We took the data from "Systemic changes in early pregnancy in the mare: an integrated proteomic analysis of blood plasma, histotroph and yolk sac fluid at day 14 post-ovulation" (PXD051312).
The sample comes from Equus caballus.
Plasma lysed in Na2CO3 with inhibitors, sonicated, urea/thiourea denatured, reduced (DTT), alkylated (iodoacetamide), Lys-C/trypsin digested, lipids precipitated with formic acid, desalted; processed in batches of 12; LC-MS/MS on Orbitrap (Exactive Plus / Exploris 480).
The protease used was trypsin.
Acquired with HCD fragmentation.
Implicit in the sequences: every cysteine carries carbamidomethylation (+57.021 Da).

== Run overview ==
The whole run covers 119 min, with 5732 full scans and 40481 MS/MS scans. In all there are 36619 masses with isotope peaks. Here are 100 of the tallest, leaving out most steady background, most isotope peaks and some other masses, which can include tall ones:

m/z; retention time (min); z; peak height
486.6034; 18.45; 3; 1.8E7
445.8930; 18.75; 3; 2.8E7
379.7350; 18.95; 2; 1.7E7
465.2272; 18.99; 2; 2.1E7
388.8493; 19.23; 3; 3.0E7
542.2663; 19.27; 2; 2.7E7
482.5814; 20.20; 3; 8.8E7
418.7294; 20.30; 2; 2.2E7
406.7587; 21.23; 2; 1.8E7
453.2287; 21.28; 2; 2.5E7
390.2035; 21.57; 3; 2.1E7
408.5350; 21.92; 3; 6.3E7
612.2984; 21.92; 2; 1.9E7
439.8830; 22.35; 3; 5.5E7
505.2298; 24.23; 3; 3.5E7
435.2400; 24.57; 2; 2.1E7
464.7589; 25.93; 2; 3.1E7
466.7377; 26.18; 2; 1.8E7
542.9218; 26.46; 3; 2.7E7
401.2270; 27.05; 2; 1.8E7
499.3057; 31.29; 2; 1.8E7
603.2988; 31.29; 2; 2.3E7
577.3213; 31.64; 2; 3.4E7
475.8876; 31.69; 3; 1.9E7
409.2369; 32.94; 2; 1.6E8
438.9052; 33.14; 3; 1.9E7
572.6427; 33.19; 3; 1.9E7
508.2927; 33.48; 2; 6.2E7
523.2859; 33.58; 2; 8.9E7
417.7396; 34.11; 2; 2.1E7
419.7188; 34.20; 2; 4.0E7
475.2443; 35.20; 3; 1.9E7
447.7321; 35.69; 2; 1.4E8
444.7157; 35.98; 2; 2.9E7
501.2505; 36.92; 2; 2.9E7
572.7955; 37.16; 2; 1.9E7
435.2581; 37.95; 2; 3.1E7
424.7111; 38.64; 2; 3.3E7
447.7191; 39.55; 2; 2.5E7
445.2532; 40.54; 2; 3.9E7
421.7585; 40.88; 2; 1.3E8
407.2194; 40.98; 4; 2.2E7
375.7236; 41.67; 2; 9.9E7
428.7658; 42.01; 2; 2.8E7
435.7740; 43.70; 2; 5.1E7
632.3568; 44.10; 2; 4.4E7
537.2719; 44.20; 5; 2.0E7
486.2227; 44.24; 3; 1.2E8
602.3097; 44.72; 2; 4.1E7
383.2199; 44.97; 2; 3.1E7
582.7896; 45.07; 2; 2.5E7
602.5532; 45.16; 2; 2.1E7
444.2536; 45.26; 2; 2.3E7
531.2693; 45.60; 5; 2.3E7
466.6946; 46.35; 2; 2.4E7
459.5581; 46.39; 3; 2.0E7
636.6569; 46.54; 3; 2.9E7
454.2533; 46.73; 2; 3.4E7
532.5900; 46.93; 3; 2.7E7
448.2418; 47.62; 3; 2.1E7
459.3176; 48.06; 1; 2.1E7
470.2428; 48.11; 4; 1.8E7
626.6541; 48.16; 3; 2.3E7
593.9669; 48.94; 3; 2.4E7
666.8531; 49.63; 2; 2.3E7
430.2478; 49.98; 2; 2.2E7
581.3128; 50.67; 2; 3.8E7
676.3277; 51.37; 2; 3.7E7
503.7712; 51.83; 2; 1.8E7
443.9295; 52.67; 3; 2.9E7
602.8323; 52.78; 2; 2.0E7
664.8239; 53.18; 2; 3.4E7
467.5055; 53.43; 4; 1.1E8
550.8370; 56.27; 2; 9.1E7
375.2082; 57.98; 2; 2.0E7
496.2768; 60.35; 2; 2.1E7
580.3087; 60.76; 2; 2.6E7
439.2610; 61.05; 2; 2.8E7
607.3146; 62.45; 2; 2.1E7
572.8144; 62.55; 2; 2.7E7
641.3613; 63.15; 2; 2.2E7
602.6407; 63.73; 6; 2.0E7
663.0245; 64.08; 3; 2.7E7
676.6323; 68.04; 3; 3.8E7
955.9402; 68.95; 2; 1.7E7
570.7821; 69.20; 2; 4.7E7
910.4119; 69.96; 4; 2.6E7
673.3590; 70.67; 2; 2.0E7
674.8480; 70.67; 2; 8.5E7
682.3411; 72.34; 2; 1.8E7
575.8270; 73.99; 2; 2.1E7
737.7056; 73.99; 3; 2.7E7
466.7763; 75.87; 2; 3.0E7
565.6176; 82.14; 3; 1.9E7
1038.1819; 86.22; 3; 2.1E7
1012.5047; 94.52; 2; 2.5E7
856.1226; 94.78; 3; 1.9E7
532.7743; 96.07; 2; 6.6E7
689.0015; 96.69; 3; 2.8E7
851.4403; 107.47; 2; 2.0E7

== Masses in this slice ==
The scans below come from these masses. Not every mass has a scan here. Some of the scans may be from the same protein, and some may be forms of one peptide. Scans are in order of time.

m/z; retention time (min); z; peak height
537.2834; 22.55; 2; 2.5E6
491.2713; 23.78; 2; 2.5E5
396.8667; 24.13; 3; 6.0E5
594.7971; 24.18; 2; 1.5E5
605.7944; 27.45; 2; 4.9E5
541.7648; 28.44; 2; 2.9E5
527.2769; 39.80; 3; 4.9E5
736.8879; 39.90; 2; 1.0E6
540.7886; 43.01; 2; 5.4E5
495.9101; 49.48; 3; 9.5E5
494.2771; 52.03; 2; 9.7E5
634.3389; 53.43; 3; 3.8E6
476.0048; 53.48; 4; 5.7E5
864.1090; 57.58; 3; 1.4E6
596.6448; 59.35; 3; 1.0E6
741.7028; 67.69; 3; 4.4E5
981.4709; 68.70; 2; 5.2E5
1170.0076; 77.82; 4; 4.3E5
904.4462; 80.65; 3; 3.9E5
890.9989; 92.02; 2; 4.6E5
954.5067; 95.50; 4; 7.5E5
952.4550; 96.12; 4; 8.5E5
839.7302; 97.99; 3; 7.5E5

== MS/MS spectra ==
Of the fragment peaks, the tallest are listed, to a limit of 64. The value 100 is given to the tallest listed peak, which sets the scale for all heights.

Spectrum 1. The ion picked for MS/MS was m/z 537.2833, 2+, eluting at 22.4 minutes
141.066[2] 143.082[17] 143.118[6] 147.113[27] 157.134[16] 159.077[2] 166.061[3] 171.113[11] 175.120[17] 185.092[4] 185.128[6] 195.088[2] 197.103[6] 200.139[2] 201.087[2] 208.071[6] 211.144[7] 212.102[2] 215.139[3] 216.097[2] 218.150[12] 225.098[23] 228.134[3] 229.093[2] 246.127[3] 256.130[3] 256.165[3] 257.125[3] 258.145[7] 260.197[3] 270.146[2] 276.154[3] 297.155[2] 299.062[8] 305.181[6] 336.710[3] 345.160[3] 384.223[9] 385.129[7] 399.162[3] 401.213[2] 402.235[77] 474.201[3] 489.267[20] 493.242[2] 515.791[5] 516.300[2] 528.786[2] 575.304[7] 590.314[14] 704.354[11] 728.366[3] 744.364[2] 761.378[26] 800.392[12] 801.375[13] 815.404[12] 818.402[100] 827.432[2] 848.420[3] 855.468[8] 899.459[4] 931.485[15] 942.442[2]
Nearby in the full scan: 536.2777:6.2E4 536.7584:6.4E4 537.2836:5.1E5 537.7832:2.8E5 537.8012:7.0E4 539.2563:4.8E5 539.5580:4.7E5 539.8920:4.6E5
Candidate: AALGGNTSPSAK
Estimated confidence: 0.99
Close rivals: none
From: Large ribosomal subunit protein P2 (RPLP2, H9GZL8)
Marked peaks: 147.113: y1+, 218.150: y2+, 305.181: y3+, 402.235: y4+, 489.267: y5+, 590.314: y6+, 704.354: y7+, 761.378: y8+, 818.402: y9+, 931.485: y10+, 143.082: b2+, 256.165: b3+, 200.139: y2-H2O+, 384.223: y4-H2O+, 800.392: y9-H2O+, 801.375: y9-NH3+, 141.066: int. SA-H2O, 143.118: int. LG-CO, 157.134: int. AL-CO, 159.077: int. SA, 171.113: int. LG, 185.092: int. SP, 185.128: int. AL, 216.097: int. NT, 228.134: int. LGG, 229.093: int. GGN, 256.130: int. PSA

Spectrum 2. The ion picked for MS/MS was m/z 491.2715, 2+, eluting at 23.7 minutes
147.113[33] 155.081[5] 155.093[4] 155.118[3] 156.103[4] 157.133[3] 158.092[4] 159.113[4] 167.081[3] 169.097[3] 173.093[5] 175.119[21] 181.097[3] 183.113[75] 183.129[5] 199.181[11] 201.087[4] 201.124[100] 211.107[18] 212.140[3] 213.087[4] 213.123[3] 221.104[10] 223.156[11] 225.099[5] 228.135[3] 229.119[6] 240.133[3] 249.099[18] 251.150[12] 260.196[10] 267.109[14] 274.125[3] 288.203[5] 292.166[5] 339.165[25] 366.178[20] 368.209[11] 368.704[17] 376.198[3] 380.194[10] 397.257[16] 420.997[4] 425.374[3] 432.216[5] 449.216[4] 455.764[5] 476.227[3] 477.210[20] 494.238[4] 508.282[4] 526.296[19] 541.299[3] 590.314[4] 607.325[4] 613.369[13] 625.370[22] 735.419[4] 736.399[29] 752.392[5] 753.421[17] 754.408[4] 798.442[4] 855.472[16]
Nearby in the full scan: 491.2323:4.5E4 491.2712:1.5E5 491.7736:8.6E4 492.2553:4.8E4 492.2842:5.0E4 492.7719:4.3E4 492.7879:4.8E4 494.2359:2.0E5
Candidate: EVQVEHIK
Estimated confidence: 0.99
Close rivals: none
From: Carboxymethylenebutenolidase homolog (CMBL, F6UL42)
Marked peaks: 147.113: y1+, 260.196: y2+, 397.257: y3+, 526.296: y4+, 625.370: y5+, 753.421: y6+, 229.119: b2+, 508.282: y4-H2O+, 735.419: y6-H2O+, 736.399: y6-NH3+, 368.209: y6-H2O++, 368.704: y6-NH3++, 211.107: b2-H2O+, 339.165: b3-H2O+, 201.124: a2+, 223.156: int. HI-CO, 228.135: int. VQ, 249.099: int. EH-H2O, 251.150: int. HI, 267.109: int. EH, 366.178: int. VEH, 380.194: int. EHI, 494.238: int. QVEH

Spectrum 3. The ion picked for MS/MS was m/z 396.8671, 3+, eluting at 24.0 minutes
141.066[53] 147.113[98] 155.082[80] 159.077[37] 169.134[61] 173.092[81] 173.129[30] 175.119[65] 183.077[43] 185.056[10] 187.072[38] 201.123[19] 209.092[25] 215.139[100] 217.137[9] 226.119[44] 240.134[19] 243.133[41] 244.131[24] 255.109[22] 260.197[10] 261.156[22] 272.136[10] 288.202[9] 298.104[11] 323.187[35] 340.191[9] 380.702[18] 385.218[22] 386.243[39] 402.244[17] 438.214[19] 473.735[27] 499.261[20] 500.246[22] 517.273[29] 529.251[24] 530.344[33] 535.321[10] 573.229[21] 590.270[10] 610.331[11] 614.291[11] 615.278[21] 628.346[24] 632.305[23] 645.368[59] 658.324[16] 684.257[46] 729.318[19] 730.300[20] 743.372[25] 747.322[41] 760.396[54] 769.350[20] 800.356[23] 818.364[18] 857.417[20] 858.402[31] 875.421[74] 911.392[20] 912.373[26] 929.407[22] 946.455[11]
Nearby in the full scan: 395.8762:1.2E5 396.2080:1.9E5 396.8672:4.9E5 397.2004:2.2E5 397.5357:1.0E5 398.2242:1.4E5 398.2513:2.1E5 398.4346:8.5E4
Candidate: IEADDDRLNK
Estimated confidence: 0.99
Close rivals: none
From: Large ribosomal subunit protein P2 (RPLP2, H9GZL8)
Marked peaks: 147.113: y1+, 261.156: y2+, 530.344: y4+, 645.368: y5+, 323.187: y5++, 760.396: y6+, 380.702: y6++, 875.421: y7+, 438.214: y7++, 946.455: y8+, 473.735: y8++, 243.133: b2+, 244.131: y2-NH3+, 628.346: y5-NH3+, 743.372: y6-NH3+, 857.417: y7-H2O+, 858.402: y7-NH3+, 529.251: y9-H2O++, 215.139: a2+, 385.218: int. DRL, 499.261: int. DRLN, 500.246: int. DDRL

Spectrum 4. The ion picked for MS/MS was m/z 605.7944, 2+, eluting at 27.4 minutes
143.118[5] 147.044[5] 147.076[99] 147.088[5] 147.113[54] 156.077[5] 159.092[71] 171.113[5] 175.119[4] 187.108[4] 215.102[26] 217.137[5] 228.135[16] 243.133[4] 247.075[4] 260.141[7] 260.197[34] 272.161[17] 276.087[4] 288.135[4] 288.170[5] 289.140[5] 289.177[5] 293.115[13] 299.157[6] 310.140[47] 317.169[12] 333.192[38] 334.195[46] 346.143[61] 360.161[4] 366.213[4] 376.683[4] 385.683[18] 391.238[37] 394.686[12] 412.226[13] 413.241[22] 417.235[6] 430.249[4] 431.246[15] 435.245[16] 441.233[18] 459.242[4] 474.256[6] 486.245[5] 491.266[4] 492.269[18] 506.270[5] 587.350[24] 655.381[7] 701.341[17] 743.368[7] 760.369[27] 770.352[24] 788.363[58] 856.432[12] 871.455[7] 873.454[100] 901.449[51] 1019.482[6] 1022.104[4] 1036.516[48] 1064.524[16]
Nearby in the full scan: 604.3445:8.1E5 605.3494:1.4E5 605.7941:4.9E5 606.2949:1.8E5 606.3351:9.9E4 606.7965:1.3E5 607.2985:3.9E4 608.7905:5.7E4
Candidate: RGSNATNSLYQ
Estimated confidence: 0.99
Close rivals: none
From: Ubiquinol-cytochrome c reductase core protein 2 (UQCRC2, A0A3Q2HD59)
Marked peaks: 147.076: y1+, 310.140: y2+, 486.245: b5+, 701.341: b7+, 788.363: b8+, 394.686: b8++, 901.449: b9+, 1064.524: b10+, 293.115: y2-NH3+, 770.352: b8-H2O+, 385.683: b8-H2O++, 760.369: a8+, 873.454: a9+, 1036.516: a10+

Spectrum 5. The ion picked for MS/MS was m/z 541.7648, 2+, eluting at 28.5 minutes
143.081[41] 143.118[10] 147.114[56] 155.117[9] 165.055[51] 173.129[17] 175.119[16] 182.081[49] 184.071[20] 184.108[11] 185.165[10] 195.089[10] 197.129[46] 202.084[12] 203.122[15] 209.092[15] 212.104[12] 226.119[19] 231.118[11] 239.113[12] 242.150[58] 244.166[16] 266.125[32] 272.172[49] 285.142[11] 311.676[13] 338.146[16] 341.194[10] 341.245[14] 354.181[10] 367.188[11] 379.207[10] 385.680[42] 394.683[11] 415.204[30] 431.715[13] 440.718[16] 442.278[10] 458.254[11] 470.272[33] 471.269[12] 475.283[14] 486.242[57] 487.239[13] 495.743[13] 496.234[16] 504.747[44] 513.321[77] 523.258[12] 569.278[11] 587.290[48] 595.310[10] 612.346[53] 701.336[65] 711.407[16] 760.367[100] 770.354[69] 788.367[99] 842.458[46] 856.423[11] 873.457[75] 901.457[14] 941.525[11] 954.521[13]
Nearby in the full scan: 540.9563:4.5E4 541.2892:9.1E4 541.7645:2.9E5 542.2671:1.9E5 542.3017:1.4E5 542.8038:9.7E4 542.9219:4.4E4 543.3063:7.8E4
Relative to scan 4, the neutral mass is about 128.06 Da lighter. Recurring here: that scan's b5+, b7+, b8+, b8++ and b9+. Shifted by that mass: that scan's y2+ to 182.081 (y1+ here).
Candidate: RGSNATNSLY
Estimated confidence: 0.99
Close rivals: none
From: Ubiquinol-cytochrome c reductase core protein 2 (UQCRC2, A0A3Q2HD59)
Marked peaks: 182.081: y1+, 496.234: y4+, 415.204: b4+, 486.242: b5+, 587.290: b6+, 701.336: b7+, 788.367: b8+, 394.683: b8++, 901.457: b9+, 569.278: b6-H2O+, 285.142: b6-H2O++, 770.354: b8-H2O+, 385.680: b8-H2O++, 760.367: a8+, 873.457: a9+

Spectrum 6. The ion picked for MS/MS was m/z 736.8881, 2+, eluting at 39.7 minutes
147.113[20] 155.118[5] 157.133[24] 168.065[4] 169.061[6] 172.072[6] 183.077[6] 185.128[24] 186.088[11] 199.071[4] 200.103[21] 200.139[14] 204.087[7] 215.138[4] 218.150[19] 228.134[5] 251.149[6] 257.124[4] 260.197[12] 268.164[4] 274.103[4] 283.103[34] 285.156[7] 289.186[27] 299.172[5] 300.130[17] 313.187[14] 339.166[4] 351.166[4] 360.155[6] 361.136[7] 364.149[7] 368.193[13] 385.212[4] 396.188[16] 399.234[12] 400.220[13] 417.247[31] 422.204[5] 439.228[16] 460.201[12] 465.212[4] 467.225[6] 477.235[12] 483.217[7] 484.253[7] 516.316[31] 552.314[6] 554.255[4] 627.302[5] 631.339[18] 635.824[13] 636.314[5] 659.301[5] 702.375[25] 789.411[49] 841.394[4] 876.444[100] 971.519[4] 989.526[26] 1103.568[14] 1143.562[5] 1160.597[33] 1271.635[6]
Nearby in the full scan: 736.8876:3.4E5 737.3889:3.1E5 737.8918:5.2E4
Candidate: IAQGNLSSADVQAAK
Estimated confidence: 0.99
Close rivals: none
From: Ubiquinol-cytochrome c reductase core protein 2 (UQCRC2, A0A3Q2HD59)
Marked peaks: 147.113: y1+, 218.150: y2+, 289.186: y3+, 417.247: y4+, 516.316: y5+, 631.339: y6+, 702.375: y7+, 789.411: y8+, 876.444: y9+, 989.526: y10+, 1103.568: y11+, 1160.597: y12+, 185.128: b2+, 313.187: b3+, 484.253: b5+, 200.139: y2-H2O+, 399.234: y4-H2O+, 400.220: y4-NH3+, 971.519: y10-H2O+, 1143.562: y12-NH3+, 1271.635: y13-NH3+, 635.824: y13-H2O++, 636.314: y13-NH3++, 467.225: b5-NH3+, 157.133: a2+, 172.072: int. GN, 186.088: int. QG, 200.103: int. AQ, 228.134: int. NL, 257.124: int. AQG, 274.103: int. SAD, 285.156: int. GNL, 299.172: int. VQA, 300.130: int. QGN, 361.136: int. SSAD

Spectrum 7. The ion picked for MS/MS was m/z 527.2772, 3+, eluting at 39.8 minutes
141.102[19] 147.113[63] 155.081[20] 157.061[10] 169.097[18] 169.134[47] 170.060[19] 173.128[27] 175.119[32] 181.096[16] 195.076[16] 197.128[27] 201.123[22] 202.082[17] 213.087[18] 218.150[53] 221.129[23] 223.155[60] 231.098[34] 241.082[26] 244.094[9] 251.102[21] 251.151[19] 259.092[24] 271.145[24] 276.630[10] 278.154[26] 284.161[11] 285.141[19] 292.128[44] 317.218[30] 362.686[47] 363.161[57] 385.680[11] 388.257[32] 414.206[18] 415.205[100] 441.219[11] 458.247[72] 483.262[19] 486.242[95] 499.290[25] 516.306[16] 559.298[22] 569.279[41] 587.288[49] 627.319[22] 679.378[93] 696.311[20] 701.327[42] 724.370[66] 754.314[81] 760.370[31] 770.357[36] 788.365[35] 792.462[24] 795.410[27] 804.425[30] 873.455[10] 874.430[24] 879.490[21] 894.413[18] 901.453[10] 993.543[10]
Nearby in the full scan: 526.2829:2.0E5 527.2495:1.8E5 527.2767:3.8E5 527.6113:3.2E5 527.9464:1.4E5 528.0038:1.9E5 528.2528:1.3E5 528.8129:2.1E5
Against scan 4, this peptide measures about 369.24 Da heavier. Shared peaks include that scan's b5+, b7+, b8+ and b9+. Moved by the same mass: scan 4's y2+ to 679.378 (y6+ here).
Candidate: RGSNATNSLYQAVAK
Estimated confidence: 0.99
Close rivals: none
From: Ubiquinol-cytochrome c reductase core protein 2 (UQCRC2, A0A3Q2HD59)
Marked peaks: 147.113: y1+, 218.150: y2+, 317.218: y3+, 388.257: y4+, 679.378: y6+, 792.462: y7+, 879.490: y8+, 993.543: y9+, 415.205: b4+, 486.242: b5+, 587.288: b6+, 701.327: b7+, 788.365: b8+, 901.453: b9+, 201.123: y2-NH3+, 499.290: y5-NH3+, 569.279: b6-H2O+, 285.141: b6-H2O++, 770.357: b8-H2O+, 385.680: b8-H2O++, 458.247: a5+, 559.298: a6+, 760.370: a8+, 873.455: a9+, 202.082: int. SN, 292.128: int. YQ

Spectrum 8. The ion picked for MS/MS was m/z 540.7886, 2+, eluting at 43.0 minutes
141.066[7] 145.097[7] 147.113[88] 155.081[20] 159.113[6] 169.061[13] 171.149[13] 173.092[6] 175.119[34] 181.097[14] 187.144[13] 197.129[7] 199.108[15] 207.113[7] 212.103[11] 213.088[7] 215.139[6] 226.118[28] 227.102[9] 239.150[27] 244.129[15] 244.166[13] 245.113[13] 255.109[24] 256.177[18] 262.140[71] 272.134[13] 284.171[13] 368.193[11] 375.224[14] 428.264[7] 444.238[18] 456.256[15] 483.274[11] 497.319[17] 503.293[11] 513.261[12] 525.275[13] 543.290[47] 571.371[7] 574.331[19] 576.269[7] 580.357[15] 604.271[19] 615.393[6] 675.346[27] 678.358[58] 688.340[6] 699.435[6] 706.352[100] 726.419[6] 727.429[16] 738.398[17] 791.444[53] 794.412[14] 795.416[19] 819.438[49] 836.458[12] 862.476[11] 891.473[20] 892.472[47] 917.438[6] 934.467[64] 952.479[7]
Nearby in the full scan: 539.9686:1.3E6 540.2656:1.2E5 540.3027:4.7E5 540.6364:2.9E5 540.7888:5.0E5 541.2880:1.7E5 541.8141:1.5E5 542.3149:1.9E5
Candidate: ELGRSYIDK
Estimated confidence: 0.99
Close rivals: none
From: Synaptotagmin-5 (SYT5, A0A9L0T9V6)
Marked peaks: 147.113: y1+, 262.140: y2+, 375.224: y3+, 456.256: b4+, 543.290: b5+, 706.352: b6+, 819.438: b7+, 934.467: b8+, 244.129: y2-H2O+, 245.113: y2-NH3+, 525.275: b5-H2O+, 688.340: b6-H2O+, 917.438: b8-NH3+, 215.139: a2+, 428.264: a4+, 678.358: a6+, 791.444: a7+

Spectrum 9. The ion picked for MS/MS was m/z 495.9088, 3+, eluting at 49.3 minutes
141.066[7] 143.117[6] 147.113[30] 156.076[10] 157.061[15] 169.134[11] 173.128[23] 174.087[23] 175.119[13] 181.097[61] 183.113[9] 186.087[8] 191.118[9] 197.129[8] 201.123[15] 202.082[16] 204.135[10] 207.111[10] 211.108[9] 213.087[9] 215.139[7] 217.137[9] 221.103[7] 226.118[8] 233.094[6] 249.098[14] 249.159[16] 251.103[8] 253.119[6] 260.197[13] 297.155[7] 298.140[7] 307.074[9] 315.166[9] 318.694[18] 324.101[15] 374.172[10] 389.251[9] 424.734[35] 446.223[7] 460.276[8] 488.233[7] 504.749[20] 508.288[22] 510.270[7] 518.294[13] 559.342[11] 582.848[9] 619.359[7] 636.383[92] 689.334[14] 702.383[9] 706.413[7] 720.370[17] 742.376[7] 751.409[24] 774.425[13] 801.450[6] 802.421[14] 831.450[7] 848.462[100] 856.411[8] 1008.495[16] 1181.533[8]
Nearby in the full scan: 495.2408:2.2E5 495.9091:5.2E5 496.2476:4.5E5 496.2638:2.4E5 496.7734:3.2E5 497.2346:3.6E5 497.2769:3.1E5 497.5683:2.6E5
Candidate: NSLYCPDYRIGK
Estimated confidence: 0.99
Close rivals: none
From: Ubiquinol-cytochrome c reductase core protein 2 (UQCRC2, A0A3Q2HD59)
Marked peaks: 147.113: y1+, 204.135: y2+, 636.383: y5+, 318.694: y5++, 751.409: y6+, 848.462: y7+, 424.734: y7++, 1008.495: y8+, 504.749: y8++, 202.082: b2+, 315.166: b3+, 619.359: y5-NH3+, 297.155: b3-H2O+, 298.140: b3-NH3+, 174.087: a2+, 173.128: int. SL-CO, 183.113: int. SL-H2O, 201.123: int. SL, 213.087: int. PD, 324.101: int. YC

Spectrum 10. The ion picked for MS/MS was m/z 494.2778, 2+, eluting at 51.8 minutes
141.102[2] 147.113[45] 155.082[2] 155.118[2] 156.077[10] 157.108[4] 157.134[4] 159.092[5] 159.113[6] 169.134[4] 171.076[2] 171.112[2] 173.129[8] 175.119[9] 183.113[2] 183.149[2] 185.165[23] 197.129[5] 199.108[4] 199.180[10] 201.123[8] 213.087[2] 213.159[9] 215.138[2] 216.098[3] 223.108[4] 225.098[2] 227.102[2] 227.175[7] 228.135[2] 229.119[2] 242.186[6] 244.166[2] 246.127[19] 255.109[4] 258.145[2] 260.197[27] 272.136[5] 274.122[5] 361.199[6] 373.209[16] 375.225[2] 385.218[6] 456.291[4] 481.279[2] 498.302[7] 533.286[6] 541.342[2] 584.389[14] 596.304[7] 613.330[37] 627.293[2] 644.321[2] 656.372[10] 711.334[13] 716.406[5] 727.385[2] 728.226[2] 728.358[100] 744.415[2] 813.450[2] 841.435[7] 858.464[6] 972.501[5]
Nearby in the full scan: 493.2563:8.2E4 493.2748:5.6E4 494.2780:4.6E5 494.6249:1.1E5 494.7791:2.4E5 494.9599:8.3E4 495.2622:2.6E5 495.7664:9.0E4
Candidate: RDLLDDLK
Estimated confidence: 0.99
Close rivals: none
From: Annexin (ANXA5, A0A3Q2I5B6)
Marked peaks: 147.113: y1+, 260.197: y2+, 375.225: y3+, 272.136: b2+, 385.218: b3+, 498.302: b4+, 613.330: b5+, 728.358: b6+, 841.435: b7+, 242.186: y2-H2O+, 255.109: b2-NH3+, 481.279: b4-NH3+, 596.304: b5-NH3+, 711.334: b6-NH3+, 813.450: a7+, 199.180: int. LL-CO, 201.123: int. DL-CO, 227.175: int. LL, 229.119: int. DL

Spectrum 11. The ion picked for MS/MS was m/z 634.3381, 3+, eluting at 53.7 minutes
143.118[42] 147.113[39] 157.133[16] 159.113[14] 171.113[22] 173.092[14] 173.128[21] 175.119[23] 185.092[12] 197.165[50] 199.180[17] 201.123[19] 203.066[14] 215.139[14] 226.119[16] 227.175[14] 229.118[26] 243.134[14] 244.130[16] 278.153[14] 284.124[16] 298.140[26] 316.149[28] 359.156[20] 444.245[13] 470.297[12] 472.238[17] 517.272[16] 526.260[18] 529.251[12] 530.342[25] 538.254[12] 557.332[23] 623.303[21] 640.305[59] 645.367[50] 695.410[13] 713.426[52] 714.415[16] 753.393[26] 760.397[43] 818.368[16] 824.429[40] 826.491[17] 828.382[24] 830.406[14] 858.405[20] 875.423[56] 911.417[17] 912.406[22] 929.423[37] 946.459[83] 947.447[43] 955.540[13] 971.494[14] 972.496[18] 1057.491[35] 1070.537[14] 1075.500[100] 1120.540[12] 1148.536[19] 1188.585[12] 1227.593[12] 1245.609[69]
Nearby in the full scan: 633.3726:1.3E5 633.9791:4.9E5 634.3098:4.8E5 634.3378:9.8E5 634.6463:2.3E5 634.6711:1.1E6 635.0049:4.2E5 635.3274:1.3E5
Against scan 3, the neutral mass is about 712.41 Da heavier. Shared peaks include that scan's y1+, y4+, y5+, y6+, y7+ and y8+. Shifted by that mass: that scan's b2+ to 955.540 (b9+ here).
Candidate: KILDSVGIEADDDRLNK
Estimated confidence: 0.99
Close rivals: none
From: Large ribosomal subunit protein P2 (RPLP2, H9GZL8)
Marked peaks: 147.113: y1+, 530.342: y4+, 645.367: y5+, 760.397: y6+, 875.423: y7+, 946.459: y8+, 1075.500: y9+, 538.254: y9++, 1188.585: y10+, 1245.609: y11+, 623.303: y11++, 830.406: y15++, 470.297: b4+, 557.332: b5+, 713.426: b7+, 955.540: b9+, 244.130: y2-NH3+, 858.405: y7-NH3+, 929.423: y8-NH3+, 1057.491: y9-H2O+, 529.251: y9-H2O++, 1227.593: y11-H2O+, 695.410: b7-H2O+, 143.118: int. GI-CO, 171.113: int. GI, 199.180: int. IL-CO, 201.123: int. LD-CO, 203.066: int. DS, 215.139: int. IE-CO, 227.175: int. IL, 229.118: int. LD, 243.134: int. IE, 298.140: int. LDS-H2O, 316.149: int. LDS, 359.156: int. DSVG

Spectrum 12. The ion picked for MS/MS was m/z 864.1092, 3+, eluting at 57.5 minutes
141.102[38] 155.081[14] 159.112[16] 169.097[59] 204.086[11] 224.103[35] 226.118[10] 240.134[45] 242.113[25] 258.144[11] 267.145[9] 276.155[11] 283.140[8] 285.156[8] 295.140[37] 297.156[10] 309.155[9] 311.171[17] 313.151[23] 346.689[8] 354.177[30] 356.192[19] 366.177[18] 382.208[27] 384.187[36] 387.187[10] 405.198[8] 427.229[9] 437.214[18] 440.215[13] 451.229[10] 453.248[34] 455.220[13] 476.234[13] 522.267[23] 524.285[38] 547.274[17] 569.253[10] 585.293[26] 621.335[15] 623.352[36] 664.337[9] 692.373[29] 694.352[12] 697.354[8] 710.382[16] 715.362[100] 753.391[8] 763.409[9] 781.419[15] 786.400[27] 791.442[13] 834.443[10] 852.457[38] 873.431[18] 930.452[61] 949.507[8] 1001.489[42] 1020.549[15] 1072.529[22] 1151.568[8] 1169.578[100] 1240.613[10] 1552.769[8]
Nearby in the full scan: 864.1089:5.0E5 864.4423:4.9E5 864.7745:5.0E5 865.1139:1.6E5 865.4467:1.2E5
Candidate: SVPAGGAVAVSAAPGSAAPAAGSAPAAAEEK
Estimated confidence: 0.90
Close rivals: none
From: Large ribosomal subunit protein P2 (RPLP2, H9GZL8)
Marked peaks: 276.155: y2+, 405.198: y3+, 476.234: y4+, 547.274: y5+, 715.362: y7+, 786.400: y8+, 873.431: y9+, 930.452: y10+, 1001.489: y11+, 1072.529: y12+, 1169.578: y13+, 585.293: y13++, 1240.613: y14+, 1552.769: y18+, 710.382: b9+, 258.144: y2-H2O+, 387.187: y3-H2O+, 697.354: y7-H2O+, 1151.568: y13-H2O+, 169.097: b2-H2O+, 451.229: b6-H2O+, 522.267: b7-H2O+, 621.335: b8-H2O+, 692.373: b9-H2O+, 791.442: b10-H2O+, 949.507: b12-H2O+, 1020.549: b13-H2O+, 159.112: a2+, 155.081: int. PG, 224.103: int. PGS-H2O, 226.118: int. PAG, 240.134: int. AAP, 242.113: int. PGS, 283.140: int. PAGG, 285.156: int. GGAV, 297.156: int. AAPG, 311.171: int. AAPA, 313.151: int. APGS, 354.177: int. PAGGA, 384.187: int. PGSAA, 440.215: int. PAAAE, 453.248: int. PAGGAV, 569.253: int. PAAAEE

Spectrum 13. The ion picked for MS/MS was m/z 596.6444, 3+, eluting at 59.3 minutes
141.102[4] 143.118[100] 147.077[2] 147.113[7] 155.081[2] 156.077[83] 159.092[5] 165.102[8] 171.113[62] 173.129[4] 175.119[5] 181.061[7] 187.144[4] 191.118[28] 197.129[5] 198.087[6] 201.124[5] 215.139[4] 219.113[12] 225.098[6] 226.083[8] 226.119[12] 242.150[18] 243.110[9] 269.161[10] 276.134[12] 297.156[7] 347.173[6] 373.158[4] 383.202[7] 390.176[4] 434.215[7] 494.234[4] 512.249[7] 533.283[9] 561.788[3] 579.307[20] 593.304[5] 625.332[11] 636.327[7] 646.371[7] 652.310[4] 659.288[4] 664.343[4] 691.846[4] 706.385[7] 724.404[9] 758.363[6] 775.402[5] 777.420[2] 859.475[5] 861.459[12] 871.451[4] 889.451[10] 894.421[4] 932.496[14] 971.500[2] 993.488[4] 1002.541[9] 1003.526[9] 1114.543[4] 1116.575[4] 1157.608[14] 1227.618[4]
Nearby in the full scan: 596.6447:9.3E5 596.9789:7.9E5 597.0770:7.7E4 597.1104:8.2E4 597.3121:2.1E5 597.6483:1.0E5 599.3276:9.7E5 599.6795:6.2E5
Candidate: AVAFQNPQAHVIENLH
Estimated confidence: 0.99
Close rivals: none
From: Ubiquinol-cytochrome c reductase core protein 2 (UQCRC2, A0A3Q2HD59)
Marked peaks: 156.077: y1+, 269.161: y2+, 383.202: y3+, 512.249: y4+, 625.332: y5+, 724.404: y6+, 861.459: y7+, 932.496: y8+, 1157.608: y10+, 579.307: y10++, 636.327: y11++, 171.113: b2+, 242.150: b3+, 494.234: y4-H2O+, 706.385: y6-H2O+, 691.846: y12-NH3++, 143.118: a2+, 191.118: int. AF-CO, 219.113: int. AF, 226.119: int. PQ, 243.110: int. QN, 276.134: int. FQ, 297.156: int. PQA, 347.173: int. AFQ, 390.176: int. FQN, 434.215: int. PQAH, 533.283: int. PQAHV, 646.371: int. PQAHVI

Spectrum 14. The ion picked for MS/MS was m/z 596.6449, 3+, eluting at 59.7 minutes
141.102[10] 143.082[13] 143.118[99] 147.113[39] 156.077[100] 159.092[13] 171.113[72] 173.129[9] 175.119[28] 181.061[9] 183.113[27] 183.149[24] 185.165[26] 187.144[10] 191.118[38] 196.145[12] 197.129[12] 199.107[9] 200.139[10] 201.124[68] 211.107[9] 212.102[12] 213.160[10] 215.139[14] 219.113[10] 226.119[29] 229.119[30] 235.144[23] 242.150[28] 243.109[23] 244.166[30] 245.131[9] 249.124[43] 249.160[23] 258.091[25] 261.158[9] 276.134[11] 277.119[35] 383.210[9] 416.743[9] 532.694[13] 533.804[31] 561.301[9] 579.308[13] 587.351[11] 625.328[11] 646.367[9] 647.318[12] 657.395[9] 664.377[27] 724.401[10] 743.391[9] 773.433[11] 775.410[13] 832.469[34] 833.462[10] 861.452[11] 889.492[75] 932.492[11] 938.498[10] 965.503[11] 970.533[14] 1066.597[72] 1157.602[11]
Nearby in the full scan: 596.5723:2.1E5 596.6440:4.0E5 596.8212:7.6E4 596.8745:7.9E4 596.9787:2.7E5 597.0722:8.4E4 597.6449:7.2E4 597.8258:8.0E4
Same precursor as scan 13 and at about the same time. Shared peaks include that scan's y1+, y3+, y5+, y6+, y7+, y8+, y10+ and y10++.
Candidate: AVAFQNPQAHVIENLH
Estimated confidence: 0.99
Close rivals: none
From: Ubiquinol-cytochrome c reductase core protein 2 (UQCRC2, A0A3Q2HD59)
Marked peaks: 156.077: y1+, 383.210: y3+, 625.328: y5+, 724.401: y6+, 861.452: y7+, 932.492: y8+, 1157.602: y10+, 579.308: y10++, 171.113: b2+, 242.150: b3+, 143.118: a2+, 646.367: int. PQAHVI

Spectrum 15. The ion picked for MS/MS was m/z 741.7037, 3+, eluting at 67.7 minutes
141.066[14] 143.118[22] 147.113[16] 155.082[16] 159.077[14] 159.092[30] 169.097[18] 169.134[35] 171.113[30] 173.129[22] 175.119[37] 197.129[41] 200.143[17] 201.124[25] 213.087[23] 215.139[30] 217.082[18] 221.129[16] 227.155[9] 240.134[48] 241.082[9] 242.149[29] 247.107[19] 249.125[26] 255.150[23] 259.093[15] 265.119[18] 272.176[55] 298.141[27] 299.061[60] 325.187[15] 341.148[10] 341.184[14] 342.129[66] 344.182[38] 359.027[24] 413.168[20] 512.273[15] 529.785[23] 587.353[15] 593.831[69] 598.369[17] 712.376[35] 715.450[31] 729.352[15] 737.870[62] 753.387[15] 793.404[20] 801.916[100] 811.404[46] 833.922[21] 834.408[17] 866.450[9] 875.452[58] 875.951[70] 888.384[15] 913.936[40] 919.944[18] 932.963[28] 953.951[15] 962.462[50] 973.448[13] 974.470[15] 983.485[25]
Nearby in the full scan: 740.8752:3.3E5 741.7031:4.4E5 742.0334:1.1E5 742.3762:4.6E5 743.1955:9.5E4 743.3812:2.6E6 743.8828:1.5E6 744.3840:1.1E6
Candidate: GTVTDFPGFDERADAEVLRK
Estimated confidence: 0.90
Close rivals: none
From: Annexin (ANXA5, A0A3Q2I5B6)
Marked peaks: 147.113: y1+, 715.450: y6+, 593.831: y10++, 753.387: y13++, 801.916: y14++, 875.452: y15++, 932.963: y16++, 983.485: y17++, 159.077: b2+, 200.143: y3-NH3++, 793.404: y14-NH3++, 866.450: y15-H2O++, 141.066: b2-H2O+, 240.134: b3-H2O+, 341.184: b4-H2O+, 875.951: y15++ M+1

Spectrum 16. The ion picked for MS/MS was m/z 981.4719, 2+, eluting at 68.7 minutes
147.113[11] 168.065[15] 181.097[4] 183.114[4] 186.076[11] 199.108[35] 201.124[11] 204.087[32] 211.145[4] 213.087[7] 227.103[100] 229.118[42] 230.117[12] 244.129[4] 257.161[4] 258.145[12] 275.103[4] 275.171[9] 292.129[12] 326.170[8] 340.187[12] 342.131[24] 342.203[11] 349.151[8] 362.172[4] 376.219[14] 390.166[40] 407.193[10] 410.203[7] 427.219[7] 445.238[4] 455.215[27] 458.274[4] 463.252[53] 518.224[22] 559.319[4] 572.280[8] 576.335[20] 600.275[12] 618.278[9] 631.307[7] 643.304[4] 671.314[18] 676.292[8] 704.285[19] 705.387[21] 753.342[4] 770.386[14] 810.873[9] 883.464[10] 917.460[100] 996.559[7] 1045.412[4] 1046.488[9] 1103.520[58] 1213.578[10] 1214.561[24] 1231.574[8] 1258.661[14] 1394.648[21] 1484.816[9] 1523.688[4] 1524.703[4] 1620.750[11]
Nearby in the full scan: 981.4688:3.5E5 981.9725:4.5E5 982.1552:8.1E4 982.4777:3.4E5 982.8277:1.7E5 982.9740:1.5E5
Candidate: IDLPEYQGEPDEISTQK
Estimated confidence: 0.99
Close rivals: none
From: Inosine triphosphate pyrophosphatase (ITPA, A0A9L0TM09)
Marked peaks: 147.113: y1+, 275.171: y2+, 376.219: y3+, 463.252: y4+, 576.335: y5+, 917.460: y8+, 1103.520: y10+, 1231.574: y11+, 1394.648: y12+, 1523.688: y13+, 1620.750: y14+, 810.873: y14++, 229.118: b2+, 342.203: b3+, 257.161: y2-H2O+, 258.145: y2-NH3+, 445.238: y4-H2O+, 1213.578: y11-H2O+, 1214.561: y11-NH3+, 753.342: y13-H2O++, 201.124: a2+, 199.108: int. PE-CO, 211.145: int. LP, 213.087: int. PD, 227.103: int. PE, 292.129: int. YQ, 326.170: int. DLP, 340.187: int. LPE, 342.131: int. EPD, 349.151: int. YQG, 390.166: int. PEY, 455.215: int. DLPE, 518.224: int. PEYQ, 704.285: int. PEYQGE, 1524.703: y13+ M+1

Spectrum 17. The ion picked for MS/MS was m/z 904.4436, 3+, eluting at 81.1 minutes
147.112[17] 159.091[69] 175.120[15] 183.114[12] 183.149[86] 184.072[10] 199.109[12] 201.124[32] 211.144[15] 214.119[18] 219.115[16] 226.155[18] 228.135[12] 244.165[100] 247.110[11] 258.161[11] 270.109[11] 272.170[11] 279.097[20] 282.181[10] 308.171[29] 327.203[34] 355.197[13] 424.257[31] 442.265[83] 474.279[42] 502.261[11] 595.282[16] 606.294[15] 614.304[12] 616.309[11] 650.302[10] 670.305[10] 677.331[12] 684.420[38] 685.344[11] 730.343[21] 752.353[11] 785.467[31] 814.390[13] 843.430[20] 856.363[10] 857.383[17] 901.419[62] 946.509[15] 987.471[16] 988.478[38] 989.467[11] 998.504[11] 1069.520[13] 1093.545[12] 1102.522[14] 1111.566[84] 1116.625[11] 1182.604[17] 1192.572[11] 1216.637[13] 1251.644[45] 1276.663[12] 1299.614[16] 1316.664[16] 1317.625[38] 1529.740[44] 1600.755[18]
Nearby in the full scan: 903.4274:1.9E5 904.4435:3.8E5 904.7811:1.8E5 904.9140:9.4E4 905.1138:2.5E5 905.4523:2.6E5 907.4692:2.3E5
Candidate: GRFLPITTSYDYDAPISEAGDPTPK
Estimated confidence: 0.99
Close rivals: none
From: Galactosidase beta 1 like (GLB1L, A0A9L0TRA2)
Marked peaks: 147.112: y1+, 244.165: y2+, 442.265: y4+, 614.304: y6+, 685.344: y7+, 814.390: y8+, 901.419: y9+, 1111.566: y11+, 1182.604: y12+, 474.279: b4+, 684.420: b6+, 785.467: b7+, 1251.644: b11+, 1529.740: b13+, 1600.755: b14+, 226.155: y2-H2O+, 327.203: y3-H2O+, 424.257: y4-H2O+, 1093.545: y11-H2O+, 1069.520: b20-NH3++, 183.114: int. IS-H2O, 183.149: int. LP-CO, 199.109: int. PT, 201.124: int. IS, 211.144: int. LP, 270.109: int. GDP, 279.097: int. YD, 282.181: int. API

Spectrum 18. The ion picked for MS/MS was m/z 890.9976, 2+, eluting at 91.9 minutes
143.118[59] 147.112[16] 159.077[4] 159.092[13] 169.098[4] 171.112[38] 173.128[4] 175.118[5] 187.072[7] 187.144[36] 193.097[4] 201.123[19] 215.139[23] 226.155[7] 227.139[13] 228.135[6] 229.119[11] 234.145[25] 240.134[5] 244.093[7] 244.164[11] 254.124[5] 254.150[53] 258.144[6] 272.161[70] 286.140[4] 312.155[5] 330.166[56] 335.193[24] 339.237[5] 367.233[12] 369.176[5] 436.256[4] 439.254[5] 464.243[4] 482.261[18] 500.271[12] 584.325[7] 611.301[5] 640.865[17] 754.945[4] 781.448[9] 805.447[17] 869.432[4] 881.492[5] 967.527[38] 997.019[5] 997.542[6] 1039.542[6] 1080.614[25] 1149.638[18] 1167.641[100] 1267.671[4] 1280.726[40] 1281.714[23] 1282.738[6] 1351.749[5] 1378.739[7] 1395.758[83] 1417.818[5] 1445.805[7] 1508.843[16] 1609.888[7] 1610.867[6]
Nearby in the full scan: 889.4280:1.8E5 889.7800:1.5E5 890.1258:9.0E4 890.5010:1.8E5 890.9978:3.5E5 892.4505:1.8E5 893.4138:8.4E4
Candidate: no peptide assigned

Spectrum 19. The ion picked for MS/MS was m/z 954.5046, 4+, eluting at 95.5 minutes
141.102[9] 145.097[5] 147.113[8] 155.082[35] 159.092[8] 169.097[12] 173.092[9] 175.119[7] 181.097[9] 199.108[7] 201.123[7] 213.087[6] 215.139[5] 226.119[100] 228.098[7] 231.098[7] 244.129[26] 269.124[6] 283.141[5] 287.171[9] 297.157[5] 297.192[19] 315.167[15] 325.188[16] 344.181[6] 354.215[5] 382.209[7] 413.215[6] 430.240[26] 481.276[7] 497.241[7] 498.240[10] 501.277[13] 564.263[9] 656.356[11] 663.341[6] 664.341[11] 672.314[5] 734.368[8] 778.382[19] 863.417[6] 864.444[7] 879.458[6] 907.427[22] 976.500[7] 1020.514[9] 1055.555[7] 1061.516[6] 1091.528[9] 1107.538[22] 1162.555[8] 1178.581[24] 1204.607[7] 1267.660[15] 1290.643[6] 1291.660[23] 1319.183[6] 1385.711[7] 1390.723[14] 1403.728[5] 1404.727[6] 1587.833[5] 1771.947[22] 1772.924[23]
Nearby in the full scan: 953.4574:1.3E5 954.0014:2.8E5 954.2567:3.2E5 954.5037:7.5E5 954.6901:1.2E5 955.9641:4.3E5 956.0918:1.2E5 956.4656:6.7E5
Candidate: ATAAPAGVPPHPQDLEFTKLPNGLVIASLENYAPASR with an M+2 precursor
Estimated confidence: 0.75
Close rivals: ATAAPAGVPPHPQDLEFTKLPN[Deamidated]GLVIASLENYAPASR with an M+1 precursor 0.15
Deamidation and a 13C precursor both add about 1 Da.
From: Ubiquinol-cytochrome c reductase core protein 2 (UQCRC2, A0A3Q2HD59)
Marked peaks (top candidate): 175.119: y1+, 430.240: y4+, 501.277: y5+, 664.341: y6+, 778.382: y7+, 907.427: y8+, 1020.514: y9+, 1107.538: y10+, 1178.581: y11+, 1291.660: y12+, 1390.723: y13+, 1771.947: y17+, 1587.833: y29++, 173.092: b2+, 244.129: b3+, 315.167: b4+, 413.215: y4-NH3+, 155.082: b2-H2O+, 226.119: b3-H2O+, 297.157: b4-H2O+, 145.097: a2+, 287.171: a4+, 141.102: int. AP-CO, 169.097: int. AP, 201.123: int. SL, 269.124: int. PNG, 325.188: int. LPN, 382.209: int. LPNG, 481.276: int. PNGLV, 672.314: int. PPHPQD

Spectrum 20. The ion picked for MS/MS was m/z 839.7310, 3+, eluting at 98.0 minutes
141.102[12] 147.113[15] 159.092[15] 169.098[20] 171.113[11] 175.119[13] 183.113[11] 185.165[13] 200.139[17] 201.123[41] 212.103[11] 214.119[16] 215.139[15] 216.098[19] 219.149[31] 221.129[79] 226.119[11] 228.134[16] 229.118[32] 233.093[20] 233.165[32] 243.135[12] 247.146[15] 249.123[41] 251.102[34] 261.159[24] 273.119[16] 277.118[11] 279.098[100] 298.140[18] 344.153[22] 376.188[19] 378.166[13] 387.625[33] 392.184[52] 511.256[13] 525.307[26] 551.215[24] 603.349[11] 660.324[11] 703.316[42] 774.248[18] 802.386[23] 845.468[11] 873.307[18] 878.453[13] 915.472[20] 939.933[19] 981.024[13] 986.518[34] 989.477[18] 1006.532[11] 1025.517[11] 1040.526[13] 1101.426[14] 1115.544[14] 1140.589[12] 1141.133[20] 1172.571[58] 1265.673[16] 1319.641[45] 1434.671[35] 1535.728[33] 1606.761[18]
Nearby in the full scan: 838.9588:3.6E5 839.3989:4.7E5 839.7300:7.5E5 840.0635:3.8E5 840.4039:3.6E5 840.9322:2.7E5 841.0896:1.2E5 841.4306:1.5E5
Candidate: none found

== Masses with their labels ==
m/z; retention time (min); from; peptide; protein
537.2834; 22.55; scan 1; AALGGNTSPSAK; RPLP2
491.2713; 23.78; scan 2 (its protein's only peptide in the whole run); EVQVEHIK; CMBL (rests on one peptide)
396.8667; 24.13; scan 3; IEADDDRLNK; RPLP2
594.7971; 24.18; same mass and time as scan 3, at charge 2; IEADDDRLNK; RPLP2
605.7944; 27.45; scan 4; RGSNATNSLYQ; UQCRC2
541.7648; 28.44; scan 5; RGSNATNSLY; UQCRC2
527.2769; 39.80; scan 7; RGSNATNSLYQAVAK; UQCRC2
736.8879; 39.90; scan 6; IAQGNLSSADVQAAK; UQCRC2
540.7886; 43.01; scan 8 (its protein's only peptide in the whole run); ELGRSYIDK; SYT5 (rests on one peptide)
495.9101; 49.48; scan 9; NSLYCPDYRIGK; UQCRC2
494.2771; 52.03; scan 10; RDLLDDLK; ANXA5
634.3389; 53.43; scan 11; KILDSVGIEADDDRLNK; RPLP2
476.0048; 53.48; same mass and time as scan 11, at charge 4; KILDSVGIEADDDRLNK; RPLP2
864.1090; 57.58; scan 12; SVPAGGAVAVSAAPGSAAPAAGSAPAAAEEK; RPLP2
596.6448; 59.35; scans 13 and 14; AVAFQNPQAHVIENLH; UQCRC2
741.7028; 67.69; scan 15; GTVTDFPGFDERADAEVLRK; ANXA5
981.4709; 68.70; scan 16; IDLPEYQGEPDEISTQK; ITPA
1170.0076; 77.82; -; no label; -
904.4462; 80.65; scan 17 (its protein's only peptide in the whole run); GRFLPITTSYDYDAPISEAGDPTPK; GLB1L (rests on one peptide)
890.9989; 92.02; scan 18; no label; -
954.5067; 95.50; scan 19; ATAAPAGVPPHPQDLEFTKLPNGLVIASLENYAPASR with an M+2 precursor (uncertain); UQCRC2
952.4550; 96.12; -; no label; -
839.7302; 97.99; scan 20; no label; -

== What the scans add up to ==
- Scans 1, 3, 11 and 12: 4 peptides of Large ribosomal subunit protein P2 (RPLP2, H9GZL8). These scans cover residues 10-21, 25-41 and 66-96 of its 117 residues.
- Scans 4, 5, 6, 7, 9, 13, 14 and 19: 7 peptides of Ubiquinol-cytochrome c reductase core protein 2 (UQCRC2, A0A3Q2HD59). These scans cover residues 24-60, 163-178, 188-199, 301-315 and 361-375 of its 459 residues.
- Scans 10 and 15: 2 peptides of Annexin (ANXA5, A0A3Q2I5B6). These scans cover residues 36-55 and 92-99 of its 350 residues.